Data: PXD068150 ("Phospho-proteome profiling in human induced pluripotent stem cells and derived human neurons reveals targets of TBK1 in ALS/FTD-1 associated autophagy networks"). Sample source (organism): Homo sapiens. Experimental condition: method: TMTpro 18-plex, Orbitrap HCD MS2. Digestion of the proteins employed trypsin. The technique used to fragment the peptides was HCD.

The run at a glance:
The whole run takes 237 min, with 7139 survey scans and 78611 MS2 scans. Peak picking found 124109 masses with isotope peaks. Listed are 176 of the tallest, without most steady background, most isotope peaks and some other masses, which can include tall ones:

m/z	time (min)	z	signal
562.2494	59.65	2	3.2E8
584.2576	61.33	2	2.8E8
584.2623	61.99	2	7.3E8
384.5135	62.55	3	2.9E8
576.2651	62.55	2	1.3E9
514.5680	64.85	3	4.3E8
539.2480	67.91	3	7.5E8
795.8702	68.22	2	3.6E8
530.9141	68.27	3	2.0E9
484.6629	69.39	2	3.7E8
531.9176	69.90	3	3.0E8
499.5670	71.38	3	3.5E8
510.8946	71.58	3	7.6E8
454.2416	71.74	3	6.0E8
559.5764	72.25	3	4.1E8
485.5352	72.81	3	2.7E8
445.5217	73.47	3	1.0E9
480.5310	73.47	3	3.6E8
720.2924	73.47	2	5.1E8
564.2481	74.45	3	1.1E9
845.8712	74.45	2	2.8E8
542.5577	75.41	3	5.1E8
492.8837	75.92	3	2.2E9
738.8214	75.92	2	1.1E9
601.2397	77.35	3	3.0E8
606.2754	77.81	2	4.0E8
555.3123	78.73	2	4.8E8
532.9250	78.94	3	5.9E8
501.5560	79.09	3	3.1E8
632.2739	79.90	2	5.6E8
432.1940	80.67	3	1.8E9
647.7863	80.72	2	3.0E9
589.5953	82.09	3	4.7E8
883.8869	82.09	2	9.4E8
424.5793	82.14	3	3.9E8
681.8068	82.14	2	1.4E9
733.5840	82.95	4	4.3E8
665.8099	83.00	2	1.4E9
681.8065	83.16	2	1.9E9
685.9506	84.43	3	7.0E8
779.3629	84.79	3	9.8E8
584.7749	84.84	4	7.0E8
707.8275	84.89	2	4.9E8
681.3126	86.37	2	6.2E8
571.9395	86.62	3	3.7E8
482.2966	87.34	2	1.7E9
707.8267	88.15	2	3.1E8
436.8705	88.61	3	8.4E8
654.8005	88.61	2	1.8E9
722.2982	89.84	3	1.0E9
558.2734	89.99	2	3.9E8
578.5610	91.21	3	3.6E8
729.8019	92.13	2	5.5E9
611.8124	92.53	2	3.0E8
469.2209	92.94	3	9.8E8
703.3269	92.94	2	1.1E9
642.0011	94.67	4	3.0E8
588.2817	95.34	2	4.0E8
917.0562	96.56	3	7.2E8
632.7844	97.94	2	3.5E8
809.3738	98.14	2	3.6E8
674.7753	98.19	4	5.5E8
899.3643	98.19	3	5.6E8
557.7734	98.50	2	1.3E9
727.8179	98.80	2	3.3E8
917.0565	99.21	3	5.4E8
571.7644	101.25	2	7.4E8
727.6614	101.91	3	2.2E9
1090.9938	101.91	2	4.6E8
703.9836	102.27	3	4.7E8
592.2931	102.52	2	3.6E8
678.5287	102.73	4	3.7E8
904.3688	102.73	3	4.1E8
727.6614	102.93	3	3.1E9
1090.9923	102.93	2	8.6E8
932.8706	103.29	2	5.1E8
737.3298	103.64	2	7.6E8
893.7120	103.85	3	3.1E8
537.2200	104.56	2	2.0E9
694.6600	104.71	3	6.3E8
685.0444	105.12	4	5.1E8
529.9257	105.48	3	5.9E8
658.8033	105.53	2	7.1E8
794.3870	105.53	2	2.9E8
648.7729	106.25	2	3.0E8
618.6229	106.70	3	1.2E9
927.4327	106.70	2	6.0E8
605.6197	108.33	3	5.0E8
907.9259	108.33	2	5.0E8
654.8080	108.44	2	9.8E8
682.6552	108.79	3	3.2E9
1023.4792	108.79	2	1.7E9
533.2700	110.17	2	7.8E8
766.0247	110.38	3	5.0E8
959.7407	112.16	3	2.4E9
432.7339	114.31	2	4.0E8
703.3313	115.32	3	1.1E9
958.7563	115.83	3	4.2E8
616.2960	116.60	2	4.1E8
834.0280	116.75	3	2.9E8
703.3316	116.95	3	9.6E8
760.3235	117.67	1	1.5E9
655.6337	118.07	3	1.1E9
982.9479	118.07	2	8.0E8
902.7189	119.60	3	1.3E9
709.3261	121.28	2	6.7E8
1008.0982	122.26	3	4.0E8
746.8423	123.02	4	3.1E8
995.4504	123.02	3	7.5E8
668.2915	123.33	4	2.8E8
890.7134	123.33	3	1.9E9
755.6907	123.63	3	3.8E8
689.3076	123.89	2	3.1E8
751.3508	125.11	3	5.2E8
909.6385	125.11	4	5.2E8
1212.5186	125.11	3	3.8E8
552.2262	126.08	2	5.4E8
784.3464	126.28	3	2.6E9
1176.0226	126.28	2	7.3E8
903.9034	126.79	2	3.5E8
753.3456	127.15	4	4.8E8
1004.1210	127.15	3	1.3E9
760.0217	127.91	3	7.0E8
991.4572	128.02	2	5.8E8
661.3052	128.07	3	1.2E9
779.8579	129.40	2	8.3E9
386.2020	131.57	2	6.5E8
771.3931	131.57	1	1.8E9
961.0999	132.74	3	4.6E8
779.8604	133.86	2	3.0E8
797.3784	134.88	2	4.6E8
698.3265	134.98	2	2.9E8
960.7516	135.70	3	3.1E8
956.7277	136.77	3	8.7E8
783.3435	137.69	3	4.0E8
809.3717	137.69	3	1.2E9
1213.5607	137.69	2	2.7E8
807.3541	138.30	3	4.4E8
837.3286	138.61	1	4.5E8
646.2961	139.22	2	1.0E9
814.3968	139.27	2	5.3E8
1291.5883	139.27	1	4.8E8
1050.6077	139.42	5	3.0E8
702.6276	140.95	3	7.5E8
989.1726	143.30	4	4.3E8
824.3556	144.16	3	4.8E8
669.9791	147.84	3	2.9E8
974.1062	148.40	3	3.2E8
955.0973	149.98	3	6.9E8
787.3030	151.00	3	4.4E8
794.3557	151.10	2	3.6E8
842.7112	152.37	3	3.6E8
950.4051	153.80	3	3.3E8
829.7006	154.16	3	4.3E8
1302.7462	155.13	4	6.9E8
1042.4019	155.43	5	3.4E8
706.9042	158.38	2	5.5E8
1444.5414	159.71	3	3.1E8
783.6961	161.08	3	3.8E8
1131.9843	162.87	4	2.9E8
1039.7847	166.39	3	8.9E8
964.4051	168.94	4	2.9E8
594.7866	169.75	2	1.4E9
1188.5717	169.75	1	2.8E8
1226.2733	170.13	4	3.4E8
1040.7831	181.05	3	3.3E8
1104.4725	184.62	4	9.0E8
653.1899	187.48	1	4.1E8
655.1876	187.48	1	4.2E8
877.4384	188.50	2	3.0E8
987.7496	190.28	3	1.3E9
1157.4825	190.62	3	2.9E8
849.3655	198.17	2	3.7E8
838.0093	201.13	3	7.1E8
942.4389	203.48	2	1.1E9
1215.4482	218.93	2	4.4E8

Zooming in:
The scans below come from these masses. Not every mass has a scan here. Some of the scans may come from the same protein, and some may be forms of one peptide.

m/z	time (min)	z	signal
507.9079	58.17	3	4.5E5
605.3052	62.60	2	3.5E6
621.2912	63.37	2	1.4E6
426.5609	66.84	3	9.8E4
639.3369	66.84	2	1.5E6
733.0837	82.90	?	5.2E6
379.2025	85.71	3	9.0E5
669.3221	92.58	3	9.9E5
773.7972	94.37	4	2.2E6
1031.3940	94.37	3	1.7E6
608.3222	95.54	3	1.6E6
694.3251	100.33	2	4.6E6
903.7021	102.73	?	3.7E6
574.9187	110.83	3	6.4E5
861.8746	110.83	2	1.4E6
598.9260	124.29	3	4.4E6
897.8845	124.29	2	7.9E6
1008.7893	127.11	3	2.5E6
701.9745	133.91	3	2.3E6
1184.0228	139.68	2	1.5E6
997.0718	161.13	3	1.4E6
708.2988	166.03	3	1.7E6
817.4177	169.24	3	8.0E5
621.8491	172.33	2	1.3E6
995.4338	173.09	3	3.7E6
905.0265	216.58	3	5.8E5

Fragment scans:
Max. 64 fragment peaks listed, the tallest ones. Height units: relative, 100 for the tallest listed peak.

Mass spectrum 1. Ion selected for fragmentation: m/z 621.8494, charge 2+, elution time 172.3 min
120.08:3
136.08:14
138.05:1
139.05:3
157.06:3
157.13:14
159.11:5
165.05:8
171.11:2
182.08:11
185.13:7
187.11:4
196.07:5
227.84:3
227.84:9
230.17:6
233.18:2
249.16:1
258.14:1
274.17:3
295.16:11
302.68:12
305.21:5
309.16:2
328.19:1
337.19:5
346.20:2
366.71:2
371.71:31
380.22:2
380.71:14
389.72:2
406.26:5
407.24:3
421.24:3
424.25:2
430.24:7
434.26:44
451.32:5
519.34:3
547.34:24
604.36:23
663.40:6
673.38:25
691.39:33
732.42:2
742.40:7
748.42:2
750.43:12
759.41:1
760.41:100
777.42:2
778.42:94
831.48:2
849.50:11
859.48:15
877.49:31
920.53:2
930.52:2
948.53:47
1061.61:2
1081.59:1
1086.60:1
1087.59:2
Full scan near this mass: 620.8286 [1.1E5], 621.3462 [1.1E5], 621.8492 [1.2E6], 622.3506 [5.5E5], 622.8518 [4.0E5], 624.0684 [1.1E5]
Marked peaks: 182.08: y1 +Y | 295.16: y2 +L | 434.26: b1 +(tmtpro)-E | 547.34: b2 +L | 604.36: b3 +G | 691.39: b4 +S | 778.42: b5 +S | 877.49: b6 +V | 948.53: b7 +A | 1061.61: b8 +L | 673.38: b4-H2O | 760.41: b5-H2O | 859.48: b6-H2O | 930.52: b7-H2O | 406.26: a1 | 519.34: a2 | 663.40: a4 | 750.43: a5 | 849.50: a6 | 920.53: a7 | 157.13: AL-CO internal | 159.11: SV-CO internal | 171.11: LG internal | 185.13: AL internal | 187.11: SV internal | 258.14: LGS internal | 136.08: imm. Y | 305.21: whole tag
Proposed peptide: (tmtpro)-ELGSSVALY
Est. probability: 0.99
From: Heat shock protein 75 kDa, mitochondrial (TRAP1, Q12931)

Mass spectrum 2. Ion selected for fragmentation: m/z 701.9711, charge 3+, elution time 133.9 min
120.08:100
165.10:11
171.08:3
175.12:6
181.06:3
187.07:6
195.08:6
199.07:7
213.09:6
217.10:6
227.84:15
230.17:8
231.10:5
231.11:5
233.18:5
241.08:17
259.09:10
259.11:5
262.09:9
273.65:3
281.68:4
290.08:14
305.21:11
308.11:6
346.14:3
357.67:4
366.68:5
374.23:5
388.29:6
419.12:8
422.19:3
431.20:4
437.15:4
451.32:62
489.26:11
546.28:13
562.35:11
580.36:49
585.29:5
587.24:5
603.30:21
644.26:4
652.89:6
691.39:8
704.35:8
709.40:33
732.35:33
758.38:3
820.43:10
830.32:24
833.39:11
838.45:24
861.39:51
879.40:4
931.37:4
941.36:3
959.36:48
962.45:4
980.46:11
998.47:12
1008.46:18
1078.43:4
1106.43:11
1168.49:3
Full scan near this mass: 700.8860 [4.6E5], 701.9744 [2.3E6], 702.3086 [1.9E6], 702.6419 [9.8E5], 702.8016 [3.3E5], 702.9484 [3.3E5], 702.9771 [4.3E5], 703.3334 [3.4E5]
Marked peaks: 451.32: y1 +K(tmtpro) | 580.36: y2 +E | 709.40: y3 +E | 838.45: y4 +E | 998.47: y5 +C(cam) | 587.24: b2 +(tmtpro)-S(ph)D | 644.26: b3 +G | 830.32: b5 +GE | 959.36: b6 +E | 1106.43: b7 +F | 562.35: y2-H2O | 281.68: y2-H2O++ | 691.39: y3-H2O | 820.43: y4-H2O | 980.46: y5-H2O | 489.26: b2-H3PO4 | 546.28: b3-H3PO4 | 603.30: b4-H3PO4 | 732.35: b5-H3PO4 | 861.39: b6-H3PO4 | 941.36: b6-H2O | 1008.46: b7-H3PO4 | 1168.49: b8-H3PO4 | 931.37: a6 | 1078.43: a7 | 187.07: GE internal | 231.10: EE-CO internal | 241.08: EE-H2O internal | 259.09: EE internal | 262.09: C(cam)E-CO internal | 290.08: C(cam)E internal | 308.11: FC(cam) internal | 419.12: C(cam)EE internal | 437.15: EFC(cam) internal | 120.08: imm. F | 305.21: whole tag
Proposed peptide: (tmtpro)-S(ph)DGGEEFC(cam)EEEK(tmtpro)
Est. probability: 0.99
From: Serum response factor-binding protein 1 (SRFBP1, Q8NEF9)

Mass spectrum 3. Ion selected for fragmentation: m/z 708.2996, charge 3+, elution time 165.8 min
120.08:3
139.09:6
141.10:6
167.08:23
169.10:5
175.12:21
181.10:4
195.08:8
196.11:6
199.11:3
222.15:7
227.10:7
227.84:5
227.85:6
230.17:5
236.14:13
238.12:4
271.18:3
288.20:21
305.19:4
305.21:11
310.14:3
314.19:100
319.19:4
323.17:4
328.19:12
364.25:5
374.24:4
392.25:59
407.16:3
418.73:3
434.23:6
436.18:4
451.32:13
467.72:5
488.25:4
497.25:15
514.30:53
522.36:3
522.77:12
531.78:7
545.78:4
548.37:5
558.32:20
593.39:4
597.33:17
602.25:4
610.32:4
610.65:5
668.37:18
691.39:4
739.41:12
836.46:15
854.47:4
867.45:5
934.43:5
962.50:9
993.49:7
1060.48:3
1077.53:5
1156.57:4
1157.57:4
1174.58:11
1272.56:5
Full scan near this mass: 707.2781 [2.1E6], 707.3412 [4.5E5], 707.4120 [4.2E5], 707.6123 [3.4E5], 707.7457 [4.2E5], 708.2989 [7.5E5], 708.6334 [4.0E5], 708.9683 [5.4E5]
Marked peaks: 175.12: y1 +R | 288.20: y2 +I | 514.30: y4 +PE | 934.43: y8 | 467.72: y8++ | 392.25: b1 +(tmtpro)-S | 271.18: y2-NH3 | 597.33: y5-H3PO4 | 668.37: y6-H3PO4 | 739.41: y7-H3PO4 | 836.46: y8-H3PO4 | 418.73: y8-H3PO4++ | 1060.48: y10-H3PO4 | 1272.56: y12-H3PO4 | 558.32: b3-H3PO4 | 867.45: b6-H3PO4 | 364.25: a1 | 141.10: PA-CO internal | 169.10: PA internal | 199.11: PE-CO internal | 227.10: PE internal | 310.14: PPD internal | 305.21: whole tag
Proposed peptide: (tmtpro)-SPS(ph)PPDGS(ph)PAAT(ph)PEIR
Est. probability: 0.98
From: Myc box-dependent-interacting protein 1 (BIN1, O00499)

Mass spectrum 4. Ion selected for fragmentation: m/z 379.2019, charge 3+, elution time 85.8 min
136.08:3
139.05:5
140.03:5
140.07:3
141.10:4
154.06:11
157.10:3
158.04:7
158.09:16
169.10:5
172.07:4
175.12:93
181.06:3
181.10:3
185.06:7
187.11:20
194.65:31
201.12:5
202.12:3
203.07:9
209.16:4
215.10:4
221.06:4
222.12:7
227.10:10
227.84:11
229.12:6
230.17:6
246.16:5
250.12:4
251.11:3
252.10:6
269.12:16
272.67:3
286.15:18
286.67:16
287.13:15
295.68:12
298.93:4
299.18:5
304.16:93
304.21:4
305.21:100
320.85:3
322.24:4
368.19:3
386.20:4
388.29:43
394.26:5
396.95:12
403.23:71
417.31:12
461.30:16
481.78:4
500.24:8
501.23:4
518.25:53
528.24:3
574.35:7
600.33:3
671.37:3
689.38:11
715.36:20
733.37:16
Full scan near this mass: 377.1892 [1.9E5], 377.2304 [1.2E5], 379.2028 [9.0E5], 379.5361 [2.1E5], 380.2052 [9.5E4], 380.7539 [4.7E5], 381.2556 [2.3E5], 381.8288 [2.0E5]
Marked peaks: none made
Proposed peptide: none found

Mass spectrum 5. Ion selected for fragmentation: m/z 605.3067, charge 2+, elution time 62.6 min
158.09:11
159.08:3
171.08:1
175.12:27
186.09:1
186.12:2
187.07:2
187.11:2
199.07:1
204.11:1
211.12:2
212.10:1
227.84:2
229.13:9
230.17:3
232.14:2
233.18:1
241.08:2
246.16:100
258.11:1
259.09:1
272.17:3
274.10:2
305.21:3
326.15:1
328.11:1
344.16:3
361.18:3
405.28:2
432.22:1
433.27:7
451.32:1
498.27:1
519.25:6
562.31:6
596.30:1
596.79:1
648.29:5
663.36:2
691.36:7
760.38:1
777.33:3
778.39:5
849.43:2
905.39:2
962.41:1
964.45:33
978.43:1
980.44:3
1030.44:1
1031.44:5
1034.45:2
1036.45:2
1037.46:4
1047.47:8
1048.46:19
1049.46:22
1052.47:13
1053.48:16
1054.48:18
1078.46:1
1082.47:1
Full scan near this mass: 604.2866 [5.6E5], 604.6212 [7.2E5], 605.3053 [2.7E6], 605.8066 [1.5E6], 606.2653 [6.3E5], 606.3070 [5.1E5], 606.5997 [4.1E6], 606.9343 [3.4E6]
Marked peaks: 175.12: y1 +R | 246.16: y2 +A | 361.18: y3 +D | 432.22: y4 +A | 519.25: y5 +S | 648.29: y6 +E | 777.33: y7 +E | 433.27: b1 +(tmtpro)-Q | 562.31: b2 +E | 691.36: b3 +E | 778.39: b4 +S | 849.43: b5 +A | 964.45: b6 +D | 158.09: y1-NH3 | 229.13: y2-NH3 | 344.16: y3-NH3 | 760.38: b4-H2O | 405.28: a1 | 663.36: a3 | 596.30: p-H2O++ | 596.79: p-NH3++ | 159.08: SA internal | 187.07: AD internal | 241.08: EE-H2O internal | 258.11: ADA internal | 259.09: EE internal | 274.10: SAD internal | 305.21: whole tag
Proposed peptide: (tmtpro)-QEESADAR
Est. probability: 0.98
From: Protein flightless-1 homolog (FLII, Q13045)

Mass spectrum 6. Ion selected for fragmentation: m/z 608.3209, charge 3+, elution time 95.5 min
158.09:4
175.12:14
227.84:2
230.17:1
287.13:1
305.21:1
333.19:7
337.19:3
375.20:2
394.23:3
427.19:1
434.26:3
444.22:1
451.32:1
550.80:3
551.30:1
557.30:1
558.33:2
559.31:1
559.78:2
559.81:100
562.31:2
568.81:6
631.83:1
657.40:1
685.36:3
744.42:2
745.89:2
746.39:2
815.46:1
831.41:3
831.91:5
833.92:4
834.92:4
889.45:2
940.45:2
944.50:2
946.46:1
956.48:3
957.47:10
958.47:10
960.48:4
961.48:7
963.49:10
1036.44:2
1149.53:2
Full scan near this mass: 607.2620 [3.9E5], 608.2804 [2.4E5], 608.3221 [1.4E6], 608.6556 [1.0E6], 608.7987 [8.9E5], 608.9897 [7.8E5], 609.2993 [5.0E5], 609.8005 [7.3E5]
Marked peaks: 175.12: y1 +R | 333.19: y3 +SA | 1036.44: y10 | 1149.53: y11 +I | 631.83: b9++ | 745.89: b11++ +LD | 158.09: y1-NH3 | 558.33: b2-NH3 | 657.40: b3-NH3 | 305.21: whole tag | 746.39: b11++ 13C
Proposed peptide: (tmtpro)-NRVIGSGC(cam)NLDSAR
Est. probability: 0.90
From: L-lactate dehydrogenase A chain (LDHA, P00338) (or a close relative)

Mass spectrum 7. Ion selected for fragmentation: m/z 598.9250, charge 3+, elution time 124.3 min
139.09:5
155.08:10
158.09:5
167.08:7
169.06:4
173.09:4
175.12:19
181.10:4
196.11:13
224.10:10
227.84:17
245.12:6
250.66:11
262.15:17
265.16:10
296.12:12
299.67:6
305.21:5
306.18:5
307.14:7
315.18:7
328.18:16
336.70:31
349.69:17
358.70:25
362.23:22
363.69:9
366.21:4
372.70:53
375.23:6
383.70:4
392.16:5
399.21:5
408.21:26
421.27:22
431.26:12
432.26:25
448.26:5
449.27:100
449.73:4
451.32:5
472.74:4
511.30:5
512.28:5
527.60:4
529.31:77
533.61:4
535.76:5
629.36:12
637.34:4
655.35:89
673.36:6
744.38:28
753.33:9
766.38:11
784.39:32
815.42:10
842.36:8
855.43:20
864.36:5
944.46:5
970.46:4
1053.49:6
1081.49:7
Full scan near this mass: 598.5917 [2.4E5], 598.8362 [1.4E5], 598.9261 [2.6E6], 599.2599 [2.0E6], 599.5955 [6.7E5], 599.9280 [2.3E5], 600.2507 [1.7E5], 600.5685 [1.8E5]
Marked peaks: 175.12: y1 +R | 262.15: y2 +S | 375.23: y3 +L | 432.26: y4 +G | 529.31: y5 +P | 265.16: y5++ | 753.33: y7 +GS(ph) | 362.23: b1 +(tmtpro)-G | 449.27: b2 +S | 842.36: b5 +PT(ph)D | 158.09: y1-NH3 | 245.12: y2-NH3 | 511.30: y5-H2O | 512.28: y5-NH3 | 299.67: y6-H3PO4++ | 655.35: y7-H3PO4 | 328.18: y7-H3PO4++ | 784.39: y8-H3PO4 | 864.36: y8-H2O | 855.43: y9-H3PO4 | 970.46: y10-H3PO4 | 431.26: b2-H2O | 629.36: b4-H3PO4 | 744.38: b5-H3PO4 | 815.42: b6-H3PO4 | 944.46: b7-H3PO4 | 421.27: a2 | 155.08: PG internal | 305.21: whole tag
Proposed peptide: (tmtpro)-GSPT(ph)DAEGS(ph)PGLSR
Est. probability: 0.90
Competing matches: (tmtpro)-GS(ph)PTDAEGS(ph)PGLSR (prob. 0.10)
From: Rho guanine nucleotide exchange factor 40 (ARHGEF40, Q8TER5)

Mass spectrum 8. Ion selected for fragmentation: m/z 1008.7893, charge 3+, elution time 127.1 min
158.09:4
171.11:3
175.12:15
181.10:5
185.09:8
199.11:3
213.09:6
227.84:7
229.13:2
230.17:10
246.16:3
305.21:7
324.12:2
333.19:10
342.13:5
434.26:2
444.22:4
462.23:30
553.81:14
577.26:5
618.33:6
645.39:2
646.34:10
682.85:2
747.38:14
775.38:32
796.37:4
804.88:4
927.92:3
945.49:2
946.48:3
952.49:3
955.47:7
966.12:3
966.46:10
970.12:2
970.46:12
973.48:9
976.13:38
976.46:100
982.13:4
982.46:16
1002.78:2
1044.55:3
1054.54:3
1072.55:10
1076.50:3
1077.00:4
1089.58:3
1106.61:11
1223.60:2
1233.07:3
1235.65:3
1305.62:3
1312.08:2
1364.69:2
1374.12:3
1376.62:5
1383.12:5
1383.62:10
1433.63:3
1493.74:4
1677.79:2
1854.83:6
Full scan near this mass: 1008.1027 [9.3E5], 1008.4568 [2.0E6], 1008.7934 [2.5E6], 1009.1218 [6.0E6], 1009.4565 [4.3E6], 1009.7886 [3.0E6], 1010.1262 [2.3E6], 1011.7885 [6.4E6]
Marked peaks: none made
Proposed peptide: no peptide assigned

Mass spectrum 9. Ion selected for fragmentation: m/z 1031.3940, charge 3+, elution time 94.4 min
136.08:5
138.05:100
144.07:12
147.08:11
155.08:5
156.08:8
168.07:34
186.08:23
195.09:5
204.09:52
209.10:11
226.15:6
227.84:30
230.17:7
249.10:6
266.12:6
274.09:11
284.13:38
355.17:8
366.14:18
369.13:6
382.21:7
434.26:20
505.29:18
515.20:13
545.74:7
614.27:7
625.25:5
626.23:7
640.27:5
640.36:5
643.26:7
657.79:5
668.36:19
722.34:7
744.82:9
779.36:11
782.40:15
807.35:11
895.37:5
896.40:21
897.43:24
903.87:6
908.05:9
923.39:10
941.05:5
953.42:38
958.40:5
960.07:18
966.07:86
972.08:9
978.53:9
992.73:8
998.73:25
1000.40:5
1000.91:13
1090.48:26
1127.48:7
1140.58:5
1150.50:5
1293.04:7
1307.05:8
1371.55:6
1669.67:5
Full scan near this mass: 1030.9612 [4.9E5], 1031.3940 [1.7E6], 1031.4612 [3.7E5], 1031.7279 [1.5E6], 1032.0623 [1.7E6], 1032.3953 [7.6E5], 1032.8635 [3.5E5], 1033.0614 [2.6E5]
Marked peaks: 147.08: y1 +Q | 284.13: y2 +H | 355.17: y3 +A | 515.20: y4 +C(cam) | 643.26: y5 +Q | 896.40: y8 +PGV | 953.42: y9 +G | 1090.48: y10 +H | 545.74: y10++ | 614.27: y11++ +H | 657.79: y12++ +S | 744.82: y14++ +SS | 434.26: b1 +(tmtpro)-E | 505.29: b2 +A | 668.36: b3 +Y | 782.40: b4 +N | 897.43: b5 +D | 266.12: y2-H2O | 626.23: y5-NH3 | 640.36: a3 | 998.73: p-H3PO4+++ | 369.13: C(cam)AH internal | 382.21: PGVQ internal | 136.08: imm. Y
Proposed peptide: (tmtpro)-EAYNDS(ph)S(ph)DEESSSHHGPGVQC(cam)AHQ
Est. probability: 0.80
Competing matches: (tmtpro)-EAYNDS(ph)SDEES(ph)SSHHGPGVQC(cam)AHQ (prob. 0.05); (tmtpro)-EAYNDS(ph)SDEESS(ph)SHHGPGVQC(cam)AHQ (prob. 0.05)
From: DnaJ homolog subfamily A member 2 (DNAJA2, O60884)

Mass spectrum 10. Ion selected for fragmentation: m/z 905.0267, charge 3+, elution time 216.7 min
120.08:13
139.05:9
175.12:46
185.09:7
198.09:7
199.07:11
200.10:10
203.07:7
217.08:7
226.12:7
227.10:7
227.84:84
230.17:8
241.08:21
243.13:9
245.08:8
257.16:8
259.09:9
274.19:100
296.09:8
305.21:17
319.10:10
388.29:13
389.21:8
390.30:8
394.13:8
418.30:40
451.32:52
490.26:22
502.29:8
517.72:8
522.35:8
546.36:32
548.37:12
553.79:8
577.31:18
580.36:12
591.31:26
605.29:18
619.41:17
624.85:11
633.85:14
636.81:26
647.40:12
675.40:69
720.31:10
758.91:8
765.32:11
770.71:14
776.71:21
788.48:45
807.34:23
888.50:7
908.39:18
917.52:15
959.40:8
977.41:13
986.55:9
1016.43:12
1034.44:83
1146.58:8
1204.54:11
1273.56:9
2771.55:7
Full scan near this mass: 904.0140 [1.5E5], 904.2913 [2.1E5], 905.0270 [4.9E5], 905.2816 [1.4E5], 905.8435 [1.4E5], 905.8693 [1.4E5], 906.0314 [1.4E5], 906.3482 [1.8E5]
Marked peaks: 175.12: y1 +R | 274.19: y2 +V | 389.21: y3 +D | 490.26: y4 +T | 605.29: y5 +D | 720.31: y6 +D | 807.34: y7 +S | 908.39: y8 +T | 418.30: b1 +(tmtpro)-L | 546.36: b2 +Q | 675.40: b3 +E | 788.48: b4 +L | 917.52: b5 +E | 257.16: y2-NH3 | 977.41: y9-H3PO4 | 1034.44: y10-H3PO4 | 517.72: y10-H3PO4++ | 1204.54: y12-H3PO4 | 986.55: b6-H3PO4 | 1146.58: b7-H3PO4 | 390.30: a1 | 647.40: a3 | 199.07: DT-H2O internal | 203.07: SD internal | 217.08: DT internal | 243.13: EL internal | 305.21: whole tag
Proposed peptide: (tmtpro)-LQELES(ph)C(cam)S(ph)GLGS(ph)TSDDTDVR
Est. probability: 0.98
From: GTPase-activating protein and VPS9 domain-containing protein 1 (GAPVD1, Q14C86)

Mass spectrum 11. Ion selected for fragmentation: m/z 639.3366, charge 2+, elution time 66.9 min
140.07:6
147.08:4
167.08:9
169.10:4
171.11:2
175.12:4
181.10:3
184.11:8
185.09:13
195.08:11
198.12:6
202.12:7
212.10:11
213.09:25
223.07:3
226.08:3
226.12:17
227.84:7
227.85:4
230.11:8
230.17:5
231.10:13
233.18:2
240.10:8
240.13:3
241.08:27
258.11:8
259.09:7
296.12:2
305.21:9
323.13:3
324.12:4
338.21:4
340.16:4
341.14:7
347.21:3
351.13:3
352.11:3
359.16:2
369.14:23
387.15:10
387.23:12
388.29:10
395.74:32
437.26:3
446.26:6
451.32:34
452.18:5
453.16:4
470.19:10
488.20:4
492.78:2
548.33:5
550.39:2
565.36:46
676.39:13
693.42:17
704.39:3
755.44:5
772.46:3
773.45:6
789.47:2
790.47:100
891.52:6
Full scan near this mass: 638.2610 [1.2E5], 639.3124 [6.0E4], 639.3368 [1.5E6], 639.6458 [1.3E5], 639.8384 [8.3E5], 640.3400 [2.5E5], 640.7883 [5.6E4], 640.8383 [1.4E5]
Marked peaks: 451.32: y1 +K(tmtpro) | 565.36: y2 +N | 693.42: y3 +Q | 790.47: y4 +P | 395.74: y4++ | 891.52: y5 +T | 446.26: y5++ | 259.09: b2 +EE | 387.15: b3 +Q | 488.20: b4 +T | 548.33: y2-NH3 | 676.39: y3-NH3 | 772.46: y4-H2O | 773.45: y4-NH3 | 387.23: y4-NH3++ | 437.26: y5-H2O++ | 241.08: b2-H2O | 369.14: b3-H2O | 470.19: b4-H2O | 231.10: a2 | 359.16: a3 | 198.12: PQ-CO internal | 202.12: QT-CO internal | 212.10: QT-H2O internal | 226.12: PQ internal | 230.11: QT internal | 240.10: EQ-H2O internal | 258.11: EQ internal | 340.16: PQN internal | 305.21: whole tag
Proposed peptide: EEQTPQNK(tmtpro)
Est. probability: 0.99
From: L-lactate dehydrogenase A chain (LDHA, P00338)

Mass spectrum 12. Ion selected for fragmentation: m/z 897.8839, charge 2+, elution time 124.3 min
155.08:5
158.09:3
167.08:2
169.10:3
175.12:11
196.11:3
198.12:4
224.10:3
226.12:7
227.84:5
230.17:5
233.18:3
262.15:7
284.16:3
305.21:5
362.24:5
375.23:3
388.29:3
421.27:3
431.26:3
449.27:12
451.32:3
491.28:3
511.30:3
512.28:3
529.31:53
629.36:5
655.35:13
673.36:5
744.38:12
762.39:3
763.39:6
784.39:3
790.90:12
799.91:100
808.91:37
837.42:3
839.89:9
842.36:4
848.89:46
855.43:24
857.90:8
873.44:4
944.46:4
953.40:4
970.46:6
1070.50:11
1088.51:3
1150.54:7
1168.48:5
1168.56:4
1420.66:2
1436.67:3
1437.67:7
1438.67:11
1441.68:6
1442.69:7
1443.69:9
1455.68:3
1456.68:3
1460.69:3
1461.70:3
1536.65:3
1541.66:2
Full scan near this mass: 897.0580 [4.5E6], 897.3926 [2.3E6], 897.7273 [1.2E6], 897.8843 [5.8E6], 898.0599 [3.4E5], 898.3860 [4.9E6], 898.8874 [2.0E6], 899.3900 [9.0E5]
Same neutral mass as scan 7, in a different charge state and at about the same time. A modification may sit on another residue here, which would move the fragments between the two sites. Recurring here: that scan's b1, b5, y1, y2, y3 and y5.
Marked peaks: 175.12: y1 +R | 262.15: y2 +S | 375.23: y3 +L | 529.31: y5 +PG | 953.40: y9 | 362.24: b1 +(tmtpro)-G | 842.36: b5 | 158.09: y1-NH3 | 511.30: y5-H2O | 512.28: y5-NH3 | 655.35: y7-H3PO4 | 784.39: y8-H3PO4 | 855.43: y9-H3PO4 | 970.46: y10-H3PO4 | 1168.56: y12-H3PO4 | 431.26: b2-H3PO4 | 629.36: b4-H3PO4 | 744.38: b5-H3PO4 | 944.46: b7-H3PO4 | 1168.48: b9-H3PO4 | 848.89: p-H3PO4++ | 305.21: whole tag
Proposed peptide: (tmtpro)-GS(ph)PTDAEGS(ph)PGLSR
Est. probability: 0.55
Competing matches: (tmtpro)-GSPT(ph)DAEGS(ph)PGLSR (prob. 0.45)
From: Rho guanine nucleotide exchange factor 40 (ARHGEF40, Q8TER5)

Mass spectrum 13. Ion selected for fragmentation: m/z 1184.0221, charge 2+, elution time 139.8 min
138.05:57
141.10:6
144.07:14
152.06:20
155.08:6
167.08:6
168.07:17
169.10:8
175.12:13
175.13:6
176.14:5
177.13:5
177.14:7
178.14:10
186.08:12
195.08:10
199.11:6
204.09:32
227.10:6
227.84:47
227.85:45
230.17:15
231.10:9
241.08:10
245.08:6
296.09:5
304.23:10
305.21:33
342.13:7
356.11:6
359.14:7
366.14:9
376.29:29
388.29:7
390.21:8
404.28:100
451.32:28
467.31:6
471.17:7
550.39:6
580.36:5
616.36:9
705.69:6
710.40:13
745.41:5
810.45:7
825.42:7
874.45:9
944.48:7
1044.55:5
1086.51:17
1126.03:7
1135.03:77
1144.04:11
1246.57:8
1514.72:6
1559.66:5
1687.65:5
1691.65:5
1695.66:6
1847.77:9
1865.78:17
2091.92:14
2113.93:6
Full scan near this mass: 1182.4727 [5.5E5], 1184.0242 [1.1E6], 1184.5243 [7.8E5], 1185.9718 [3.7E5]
Marked peaks: none made
Proposed peptide: none found

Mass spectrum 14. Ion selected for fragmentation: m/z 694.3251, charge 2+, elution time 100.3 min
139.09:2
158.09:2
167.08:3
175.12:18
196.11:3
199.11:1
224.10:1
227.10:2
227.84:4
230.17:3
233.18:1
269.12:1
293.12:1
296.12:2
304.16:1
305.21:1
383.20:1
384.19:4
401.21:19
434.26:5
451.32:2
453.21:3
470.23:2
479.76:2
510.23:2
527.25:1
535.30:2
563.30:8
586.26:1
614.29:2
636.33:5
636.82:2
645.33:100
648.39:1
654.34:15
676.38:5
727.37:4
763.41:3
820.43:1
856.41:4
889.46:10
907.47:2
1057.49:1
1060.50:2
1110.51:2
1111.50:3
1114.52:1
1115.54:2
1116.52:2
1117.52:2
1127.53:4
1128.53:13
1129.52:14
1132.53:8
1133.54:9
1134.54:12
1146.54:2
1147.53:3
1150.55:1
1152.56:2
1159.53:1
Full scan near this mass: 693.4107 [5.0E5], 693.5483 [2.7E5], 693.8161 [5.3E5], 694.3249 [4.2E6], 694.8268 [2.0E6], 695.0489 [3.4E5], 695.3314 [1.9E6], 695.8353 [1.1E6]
Marked peaks: 175.12: y1 +R | 304.16: y2 +E | 401.21: y3 +P | 434.26: b1 +(tmtpro)-E | 563.30: b2 +E | 676.38: b3 +I | 763.41: b4 +S | 820.43: b5 +G | 158.09: y1-NH3 | 383.20: y3-H2O | 384.19: y3-NH3 | 470.23: y4-H3PO4 | 527.25: y5-H3PO4 | 614.29: y6-H3PO4 | 727.37: y7-H3PO4 | 856.41: y8-H3PO4 | 889.46: b6-H3PO4 | 535.30: a2 | 648.39: a3 | 645.33: p-H3PO4++ | 199.11: PE-CO internal | 227.10: PE internal | 305.21: whole tag
Proposed peptide: (tmtpro)-EEISGS(ph)PER
Est. probability: 0.99
From: GON-4-like protein (GON4L, Q3T8J9)

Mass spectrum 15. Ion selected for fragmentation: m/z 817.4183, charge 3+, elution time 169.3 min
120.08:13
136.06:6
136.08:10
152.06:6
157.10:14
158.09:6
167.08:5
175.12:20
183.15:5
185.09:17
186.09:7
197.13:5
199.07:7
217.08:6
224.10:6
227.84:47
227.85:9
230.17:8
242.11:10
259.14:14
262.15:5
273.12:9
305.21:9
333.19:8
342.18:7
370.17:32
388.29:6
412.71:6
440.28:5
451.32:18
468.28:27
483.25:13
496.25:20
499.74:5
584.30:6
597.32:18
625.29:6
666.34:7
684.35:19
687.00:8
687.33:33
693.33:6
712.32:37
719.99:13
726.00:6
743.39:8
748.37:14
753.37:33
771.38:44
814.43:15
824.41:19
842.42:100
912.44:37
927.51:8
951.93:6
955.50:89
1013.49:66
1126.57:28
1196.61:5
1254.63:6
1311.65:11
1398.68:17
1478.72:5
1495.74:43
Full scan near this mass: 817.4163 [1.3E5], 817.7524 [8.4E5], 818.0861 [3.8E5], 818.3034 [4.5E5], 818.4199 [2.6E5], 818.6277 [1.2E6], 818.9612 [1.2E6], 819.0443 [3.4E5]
Marked peaks: 175.12: y1 +R | 262.15: y2 +S | 333.19: y3 +A | 496.25: y4 +Y | 625.29: y5 +E | 712.32: y6 +S | 912.44: y8 +SL | 1013.49: y9 +T | 1126.57: y10 +L | 1254.63: y11 +Q | 1311.65: y12 +G | 1398.68: y13 +S | 1495.74: y14 +P | 748.37: y14++ | 468.28: b1 +(tmtpro)-Y | 597.32: b2 +E | 684.35: b3 +S | 771.38: b4 +S | 842.42: b5 +A | 955.50: b6 +L | 1196.61: b9 +PSG | 158.09: y1-NH3 | 1478.72: y14-NH3 | 666.34: b3-H2O | 753.37: b4-H2O | 824.41: b5-H2O | 440.28: a1 | 743.39: a4 | 814.43: a5 | 927.51: a6 | 157.10: PS-CO internal | 167.08: PS-H2O internal | 185.09: PS internal | 186.09: GQ internal | 199.07: ES-H2O internal | 217.08: ES internal | 224.10: PSG-H2O internal | 242.11: PSG internal | 273.12: SGQ internal | 370.17: PSGQ internal | 483.25: PSGQL internal | 584.30: PSGQLT internal | 136.08: imm. Y | 305.21: whole tag
Proposed peptide: (tmtpro)-YESSALPSGQLTSLSEYASR
Est. probability: 0.99
From: Heat shock protein 75 kDa, mitochondrial (TRAP1, Q12931)

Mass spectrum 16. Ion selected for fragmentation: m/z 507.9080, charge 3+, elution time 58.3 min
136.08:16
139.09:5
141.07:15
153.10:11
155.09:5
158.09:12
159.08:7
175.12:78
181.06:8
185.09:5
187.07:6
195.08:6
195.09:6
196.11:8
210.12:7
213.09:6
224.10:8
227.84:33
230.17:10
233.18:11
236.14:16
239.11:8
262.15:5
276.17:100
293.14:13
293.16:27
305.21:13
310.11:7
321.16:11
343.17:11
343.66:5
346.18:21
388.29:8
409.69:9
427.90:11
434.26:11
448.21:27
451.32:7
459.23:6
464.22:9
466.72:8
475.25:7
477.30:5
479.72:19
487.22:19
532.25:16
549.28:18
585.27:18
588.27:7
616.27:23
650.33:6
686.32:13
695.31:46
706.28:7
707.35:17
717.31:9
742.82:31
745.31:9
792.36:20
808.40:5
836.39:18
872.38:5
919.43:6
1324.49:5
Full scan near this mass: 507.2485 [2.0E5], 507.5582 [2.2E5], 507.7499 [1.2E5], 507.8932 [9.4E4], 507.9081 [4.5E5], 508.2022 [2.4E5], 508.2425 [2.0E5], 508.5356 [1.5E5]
Marked peaks: 175.12: y1 +R | 276.17: y2 +T | 448.21: y4 +GD | 585.27: y5 +H | 293.14: y5++ | 686.32: y6 +T | 343.66: y6++ | 872.38: y8 +GE | 487.22: y9++ +T | 434.26: b1 +(tmtpro)-E | 549.28: b2 +D | 650.33: b3 +T | 707.35: b4 +G | 836.39: b5 +E | 158.09: y1-NH3 | 919.43: b6-H2O | 808.40: a5 | 310.11: HGD internal | 305.21: whole tag
Proposed peptide: (tmtpro)-EDTGETHGDTR
Est. probability: 0.99
From: Serum response factor-binding protein 1 (SRFBP1, Q8NEF9)

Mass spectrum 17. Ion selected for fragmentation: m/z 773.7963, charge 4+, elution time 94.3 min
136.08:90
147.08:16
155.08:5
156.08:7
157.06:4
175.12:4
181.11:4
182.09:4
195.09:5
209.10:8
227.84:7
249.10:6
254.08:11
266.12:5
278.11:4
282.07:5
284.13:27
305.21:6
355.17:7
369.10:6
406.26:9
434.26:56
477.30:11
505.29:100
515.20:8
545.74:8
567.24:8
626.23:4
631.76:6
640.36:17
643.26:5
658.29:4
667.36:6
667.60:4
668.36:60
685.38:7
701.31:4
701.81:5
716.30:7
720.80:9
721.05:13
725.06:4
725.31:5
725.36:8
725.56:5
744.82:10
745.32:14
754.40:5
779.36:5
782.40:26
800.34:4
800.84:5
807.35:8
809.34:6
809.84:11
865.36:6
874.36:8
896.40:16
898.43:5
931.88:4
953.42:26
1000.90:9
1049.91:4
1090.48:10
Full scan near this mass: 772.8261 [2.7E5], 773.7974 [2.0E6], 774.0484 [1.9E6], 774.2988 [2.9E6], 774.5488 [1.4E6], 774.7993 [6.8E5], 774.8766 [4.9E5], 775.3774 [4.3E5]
Marked peaks: 147.08: y1 +Q | 284.13: y2 +H | 355.17: y3 +A | 515.20: y4 +C(cam) | 643.26: y5 +Q | 896.40: y8 +PGV | 953.42: y9 +G | 1090.48: y10 +H | 545.74: y10++ | 701.31: y13++ +SSH | 744.82: y14++ +S | 809.34: y15++ +E | 434.26: b1 +(tmtpro)-E | 505.29: b2 +A | 668.36: b3 +Y | 782.40: b4 +N | 266.12: y2-H2O | 626.23: y5-NH3 | 800.34: y15-H2O++ | 800.84: y15-NH3++ | 1049.91: b16-H3PO4++ | 406.26: a1 | 477.30: a2 | 640.36: a3 | 754.40: a4 | 155.08: GP internal | 181.11: AH-CO internal | 195.09: HG internal | 209.10: AH internal | 278.11: YN internal | 136.08: imm. Y | 305.21: whole tag | 701.81: y13++ 13C | 745.32: y14++ 13C | 809.84: y15++ 13C
Proposed peptide: (tmtpro)-EAYNDS(ph)S(ph)DEESSSHHGPGVQC(cam)AHQ
Est. probability: 0.90
From: DnaJ homolog subfamily A member 2 (DNAJA2, O60884)

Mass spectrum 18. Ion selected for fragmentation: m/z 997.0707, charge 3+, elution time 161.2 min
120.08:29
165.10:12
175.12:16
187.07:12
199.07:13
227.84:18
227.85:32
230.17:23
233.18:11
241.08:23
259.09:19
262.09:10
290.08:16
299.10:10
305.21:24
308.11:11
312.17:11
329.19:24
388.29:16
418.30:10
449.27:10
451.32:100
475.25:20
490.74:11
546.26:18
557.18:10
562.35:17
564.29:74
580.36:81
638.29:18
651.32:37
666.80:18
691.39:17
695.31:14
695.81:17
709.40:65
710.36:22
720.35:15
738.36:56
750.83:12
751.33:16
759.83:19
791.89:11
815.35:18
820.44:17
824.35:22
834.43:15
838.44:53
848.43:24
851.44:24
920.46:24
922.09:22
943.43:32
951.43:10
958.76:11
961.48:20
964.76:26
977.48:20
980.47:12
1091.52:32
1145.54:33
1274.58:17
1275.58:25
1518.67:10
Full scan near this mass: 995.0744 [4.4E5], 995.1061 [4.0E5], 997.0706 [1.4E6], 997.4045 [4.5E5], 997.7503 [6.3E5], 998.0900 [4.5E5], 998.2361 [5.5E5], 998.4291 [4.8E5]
Marked peaks: 451.32: y1 +K(tmtpro) | 580.36: y2 +E | 709.40: y3 +E | 838.44: y4 +E | 1145.54: y6 +FC(cam) | 1274.58: y7 +E | 449.27: b2 +(tmtpro)-GS | 564.29: b3 +D | 651.32: b4 +S | 738.36: b5 +S | 851.44: b6 +L | 562.35: y2-H2O | 691.39: y3-H2O | 820.44: y4-H2O | 980.47: y5-H2O | 490.74: y5-H2O++ | 750.83: y10-NH3++ | 720.35: b5-H2O | 920.46: b7-H3PO4 | 977.48: b8-H3PO4 | 1091.52: b9-H3PO4 | 710.36: a5 | 187.07: GE internal | 241.08: EE-H2O internal | 259.09: EE internal | 262.09: C(cam)E-CO internal | 290.08: C(cam)E internal | 308.11: FC(cam) internal | 120.08: imm. F | 305.21: whole tag | 751.33: y10-NH3++ 13C | 1275.58: y7 13C
Proposed peptide: (tmtpro)-GSDSSLS(ph)GNS(ph)DGGEEFC(cam)EEEK(tmtpro) as its M+1 isotope
Est. probability: 0.99
From: Serum response factor-binding protein 1 (SRFBP1, Q8NEF9)

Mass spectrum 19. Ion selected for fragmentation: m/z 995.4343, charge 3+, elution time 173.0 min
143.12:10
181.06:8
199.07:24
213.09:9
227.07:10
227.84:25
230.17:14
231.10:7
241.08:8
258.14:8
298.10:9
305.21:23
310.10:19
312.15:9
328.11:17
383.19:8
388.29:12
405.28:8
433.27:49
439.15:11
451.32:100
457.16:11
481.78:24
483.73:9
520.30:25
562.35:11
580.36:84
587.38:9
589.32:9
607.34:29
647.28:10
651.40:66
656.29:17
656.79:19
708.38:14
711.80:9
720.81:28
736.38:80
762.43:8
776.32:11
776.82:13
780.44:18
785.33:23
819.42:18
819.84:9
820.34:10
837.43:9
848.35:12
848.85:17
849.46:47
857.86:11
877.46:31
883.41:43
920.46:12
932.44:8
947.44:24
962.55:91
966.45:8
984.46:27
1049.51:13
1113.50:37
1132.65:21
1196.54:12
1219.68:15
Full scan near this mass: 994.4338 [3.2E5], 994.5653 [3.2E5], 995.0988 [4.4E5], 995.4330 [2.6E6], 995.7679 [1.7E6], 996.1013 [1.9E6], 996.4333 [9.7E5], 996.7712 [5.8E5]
Marked peaks: 451.32: y1 +K(tmtpro) | 580.36: y2 +E | 651.40: y3 +A | 780.44: y4 +E | 947.44: y5 +S(ph) | 433.27: b1 +(tmtpro)-Q | 520.30: b2 +S | 607.34: b3 +S | 736.38: b4 +E | 883.41: b5 +M(ox) | 984.46: b6 +T | 1113.50: b7 +E | 562.35: y2-H2O | 762.43: y4-H2O | 849.46: y5-H3PO4 | 962.55: y6-H3PO4 | 481.78: y6-H3PO4++ | 1132.65: y8-H3PO4 | 1219.68: y9-H3PO4 | 589.32: b3-H2O | 819.42: b5-CH4SO | 920.46: b6-CH4SO | 966.45: b6-H2O | 1049.51: b7-CH4SO | 1196.54: b8-H3PO4 | 405.28: a1 | 708.38: a4 | 213.09: TE-H2O internal | 231.10: TE internal | 258.14: SGI internal | 305.21: whole tag
Proposed peptide: (tmtpro)-QSSEM(ox)TET(ph)DEESGILS(ph)EAEK(tmtpro)
Est. probability: 0.98
From: GON-4-like protein (GON4L, Q3T8J9)

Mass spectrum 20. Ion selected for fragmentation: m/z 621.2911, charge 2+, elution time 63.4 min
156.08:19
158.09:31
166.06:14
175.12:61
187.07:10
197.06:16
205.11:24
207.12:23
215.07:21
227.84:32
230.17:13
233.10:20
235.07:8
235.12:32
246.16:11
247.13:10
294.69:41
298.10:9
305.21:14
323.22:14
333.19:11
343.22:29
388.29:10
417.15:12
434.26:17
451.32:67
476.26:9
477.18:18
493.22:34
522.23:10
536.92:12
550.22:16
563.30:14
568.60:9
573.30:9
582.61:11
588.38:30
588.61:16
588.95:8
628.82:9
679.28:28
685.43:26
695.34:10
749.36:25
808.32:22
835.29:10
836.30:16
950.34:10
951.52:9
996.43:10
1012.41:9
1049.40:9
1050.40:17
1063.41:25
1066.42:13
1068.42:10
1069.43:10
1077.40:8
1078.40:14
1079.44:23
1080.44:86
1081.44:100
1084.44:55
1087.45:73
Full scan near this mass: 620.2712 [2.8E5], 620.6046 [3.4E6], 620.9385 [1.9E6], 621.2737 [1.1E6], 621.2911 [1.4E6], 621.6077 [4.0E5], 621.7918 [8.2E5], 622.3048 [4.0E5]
Marked peaks: 175.12: y1 +R | 246.16: y2 +A | 333.19: y3 +S | 493.22: y4 +C(cam) | 679.28: y6 +GE | 808.32: y7 +E | 434.26: b1 +(tmtpro)-E | 563.30: b2 +E | 749.36: b4 +GE | 996.43: b6 +C(cam)S | 158.09: y1-NH3 | 305.21: whole tag
Proposed peptide: (tmtpro)-EEGEC(cam)SAR
Est. probability: 0.99
From: Mitochondrial fission regulator 1 (MTFR1, Q15390)

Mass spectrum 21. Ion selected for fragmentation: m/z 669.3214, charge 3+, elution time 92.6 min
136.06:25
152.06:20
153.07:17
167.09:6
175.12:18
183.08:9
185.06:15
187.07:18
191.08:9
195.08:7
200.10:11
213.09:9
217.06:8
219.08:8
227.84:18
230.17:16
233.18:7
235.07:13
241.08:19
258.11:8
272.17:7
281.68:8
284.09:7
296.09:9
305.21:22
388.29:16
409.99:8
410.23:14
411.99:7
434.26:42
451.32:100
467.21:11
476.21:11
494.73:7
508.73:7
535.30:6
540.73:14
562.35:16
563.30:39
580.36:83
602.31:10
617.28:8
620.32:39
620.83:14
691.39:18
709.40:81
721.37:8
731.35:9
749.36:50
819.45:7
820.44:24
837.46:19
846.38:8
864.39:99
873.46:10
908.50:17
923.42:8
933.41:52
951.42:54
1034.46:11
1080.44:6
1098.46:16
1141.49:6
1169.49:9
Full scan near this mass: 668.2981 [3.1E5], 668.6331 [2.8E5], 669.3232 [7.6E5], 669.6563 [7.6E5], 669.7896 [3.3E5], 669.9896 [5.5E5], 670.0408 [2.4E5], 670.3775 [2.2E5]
Marked peaks: 451.32: y1 +K(tmtpro) | 580.36: y2 +E | 709.40: y3 +E | 837.46: y4 +Q | 908.50: y5 +A | 434.26: b1 +(tmtpro)-E | 563.30: b2 +E | 620.32: b3 +G | 749.36: b4 +E | 864.39: b5 +D | 951.42: b6 +S | 1098.46: b7 +M(ox) | 1169.49: b8 +A | 562.35: y2-H2O | 281.68: y2-H2O++ | 691.39: y3-H2O | 819.45: y4-H2O | 820.44: y4-NH3 | 410.23: y4-H2O++ | 602.31: b3-H2O | 731.35: b4-H2O | 846.38: b5-H2O | 933.41: b6-H2O | 1034.46: b7-CH4SO | 1080.44: b7-H2O | 535.30: a2 | 721.37: a4 | 923.42: a6 | 1141.49: a8 | 187.07: EG internal | 191.08: M(ox)A-CO internal | 200.10: AQ internal | 217.06: SM(ox)-H2O internal | 219.08: M(ox)A internal | 235.07: SM(ox) internal | 258.11: QE internal | 305.21: whole tag
Proposed peptide: (tmtpro)-EEGEDSM(ox)AQEEK(tmtpro)
Est. probability: 0.99
From: WD repeat-containing protein 55 (WDR55, Q9H6Y2)

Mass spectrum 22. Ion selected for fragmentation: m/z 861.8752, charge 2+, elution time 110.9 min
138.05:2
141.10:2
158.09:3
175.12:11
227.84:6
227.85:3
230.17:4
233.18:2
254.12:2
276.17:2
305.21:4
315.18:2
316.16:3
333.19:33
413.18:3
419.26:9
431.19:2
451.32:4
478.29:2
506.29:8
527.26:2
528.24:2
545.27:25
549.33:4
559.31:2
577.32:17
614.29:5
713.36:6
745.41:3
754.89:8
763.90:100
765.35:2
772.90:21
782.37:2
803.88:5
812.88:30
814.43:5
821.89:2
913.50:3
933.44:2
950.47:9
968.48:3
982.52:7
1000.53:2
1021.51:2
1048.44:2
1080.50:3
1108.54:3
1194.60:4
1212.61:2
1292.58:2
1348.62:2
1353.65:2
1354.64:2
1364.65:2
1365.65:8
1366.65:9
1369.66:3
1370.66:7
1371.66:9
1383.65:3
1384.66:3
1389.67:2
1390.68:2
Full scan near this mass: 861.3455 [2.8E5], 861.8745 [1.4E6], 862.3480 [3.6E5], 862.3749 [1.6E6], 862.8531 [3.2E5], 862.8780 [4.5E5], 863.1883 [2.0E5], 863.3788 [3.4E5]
Marked peaks: 175.12: y1 +R | 276.17: y2 +T | 333.19: y3 +G | 545.27: y5 +PD | 419.26: b1 +(tmtpro)-N | 506.29: b2 +S | 577.32: b3 +A | 745.41: b5 +PA | 158.09: y1-NH3 | 315.18: y3-H2O | 316.16: y3-NH3 | 431.19: y4-NH3 | 527.26: y5-H2O | 528.24: y5-NH3 | 614.29: y6-H3PO4 | 713.36: y7-H3PO4 | 1048.44: y10-H3PO4 | 559.31: b3-H2O | 814.43: b6-H3PO4 | 913.50: b7-H3PO4 | 1080.50: b8-H3PO4 | 1292.58: b10-H3PO4 | 478.29: a2 | 549.33: a3 | 812.88: p-H3PO4++ | 305.21: whole tag
Proposed peptide: (tmtpro)-NSAPAS(ph)VS(ph)PDGTR
Est. probability: 0.99
From: Dedicator of cytokinesis protein 4 (DOCK4, Q8N1I0)

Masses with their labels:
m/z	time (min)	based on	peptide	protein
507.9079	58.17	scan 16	(tmtpro)-EDTGETHGDTR	SRFBP1
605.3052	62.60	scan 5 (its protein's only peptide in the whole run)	(tmtpro)-QEESADAR	FLII (rests on one peptide)
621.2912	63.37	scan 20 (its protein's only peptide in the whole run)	(tmtpro)-EEGEC(cam)SAR	MTFR1 (rests on one peptide)
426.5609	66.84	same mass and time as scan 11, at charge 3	EEQTPQNK(tmtpro)	LDHA
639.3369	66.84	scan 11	EEQTPQNK(tmtpro)	LDHA
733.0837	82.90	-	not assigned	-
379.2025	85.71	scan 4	not assigned	-
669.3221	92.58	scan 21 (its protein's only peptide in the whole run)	(tmtpro)-EEGEDSM(ox)AQEEK(tmtpro)	WDR55 (rests on one peptide)
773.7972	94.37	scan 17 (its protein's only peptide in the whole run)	(tmtpro)-EAYNDS(ph)S(ph)DEESSSHHGPGVQC(cam)AHQ	DNAJA2 (rests on one peptide)
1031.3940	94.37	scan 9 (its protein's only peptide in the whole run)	(tmtpro)-EAYNDS(ph)S(ph)DEESSSHHGPGVQC(cam)AHQ (site uncertain)	DNAJA2 (rests on one peptide)
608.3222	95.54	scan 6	(tmtpro)-NRVIGSGC(cam)NLDSAR	LDHA (or a close relative)
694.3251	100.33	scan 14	(tmtpro)-EEISGS(ph)PER	GON4L
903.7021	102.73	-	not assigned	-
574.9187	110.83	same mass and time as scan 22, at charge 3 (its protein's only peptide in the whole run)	(tmtpro)-NSAPAS(ph)VS(ph)PDGTR	DOCK4 (rests on one peptide)
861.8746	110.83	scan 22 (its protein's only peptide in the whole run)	(tmtpro)-NSAPAS(ph)VS(ph)PDGTR	DOCK4 (rests on one peptide)
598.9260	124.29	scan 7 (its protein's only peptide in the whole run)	(tmtpro)-GSPT(ph)DAEGS(ph)PGLSR (site uncertain)	ARHGEF40 (rests on one peptide)
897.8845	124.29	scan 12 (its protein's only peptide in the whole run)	(tmtpro)-GS(ph)PTDAEGS(ph)PGLSR (site uncertain)	ARHGEF40 (rests on one peptide)
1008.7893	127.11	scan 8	not assigned	-
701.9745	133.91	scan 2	(tmtpro)-S(ph)DGGEEFC(cam)EEEK(tmtpro)	SRFBP1
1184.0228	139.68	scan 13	not assigned	-
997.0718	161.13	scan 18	(tmtpro)-GSDSSLS(ph)GNS(ph)DGGEEFC(cam)EEEK(tmtpro) as its M+1 isotope	SRFBP1
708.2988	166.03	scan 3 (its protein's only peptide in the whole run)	(tmtpro)-SPS(ph)PPDGS(ph)PAAT(ph)PEIR	BIN1 (rests on one peptide)
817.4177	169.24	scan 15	(tmtpro)-YESSALPSGQLTSLSEYASR	TRAP1
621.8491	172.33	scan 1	(tmtpro)-ELGSSVALY	TRAP1
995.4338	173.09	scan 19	(tmtpro)-QSSEM(ox)TET(ph)DEESGILS(ph)EAEK(tmtpro)	GON4L
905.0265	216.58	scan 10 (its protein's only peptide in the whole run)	(tmtpro)-LQELES(ph)C(cam)S(ph)GLGS(ph)TSDDTDVR	GAPVD1 (rests on one peptide)

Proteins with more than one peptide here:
- Scans 1 and 15: 2 peptides of Heat shock protein 75 kDa, mitochondrial (TRAP1, Q12931). These scans cover residues 358-366 and 470-489 of its 704 residues.
- Scans 2, 16 and 18: 3 peptides of Serum response factor-binding protein 1 (SRFBP1, Q8NEF9). These scans cover residues 238-258 and 317-327 of its 429 residues.
- Scans 6 and 11: 2 peptides of L-lactate dehydrogenase A chain (LDHA, P00338). These scans cover residues 15-22 and 156-169 of its 332 residues. 1 of the peptides could also come from a close relative.
- Scans 14 and 19: 2 peptides of GON-4-like protein (GON4L, Q3T8J9). These scans cover residues 411-430 and 1334-1342 of its 2241 residues.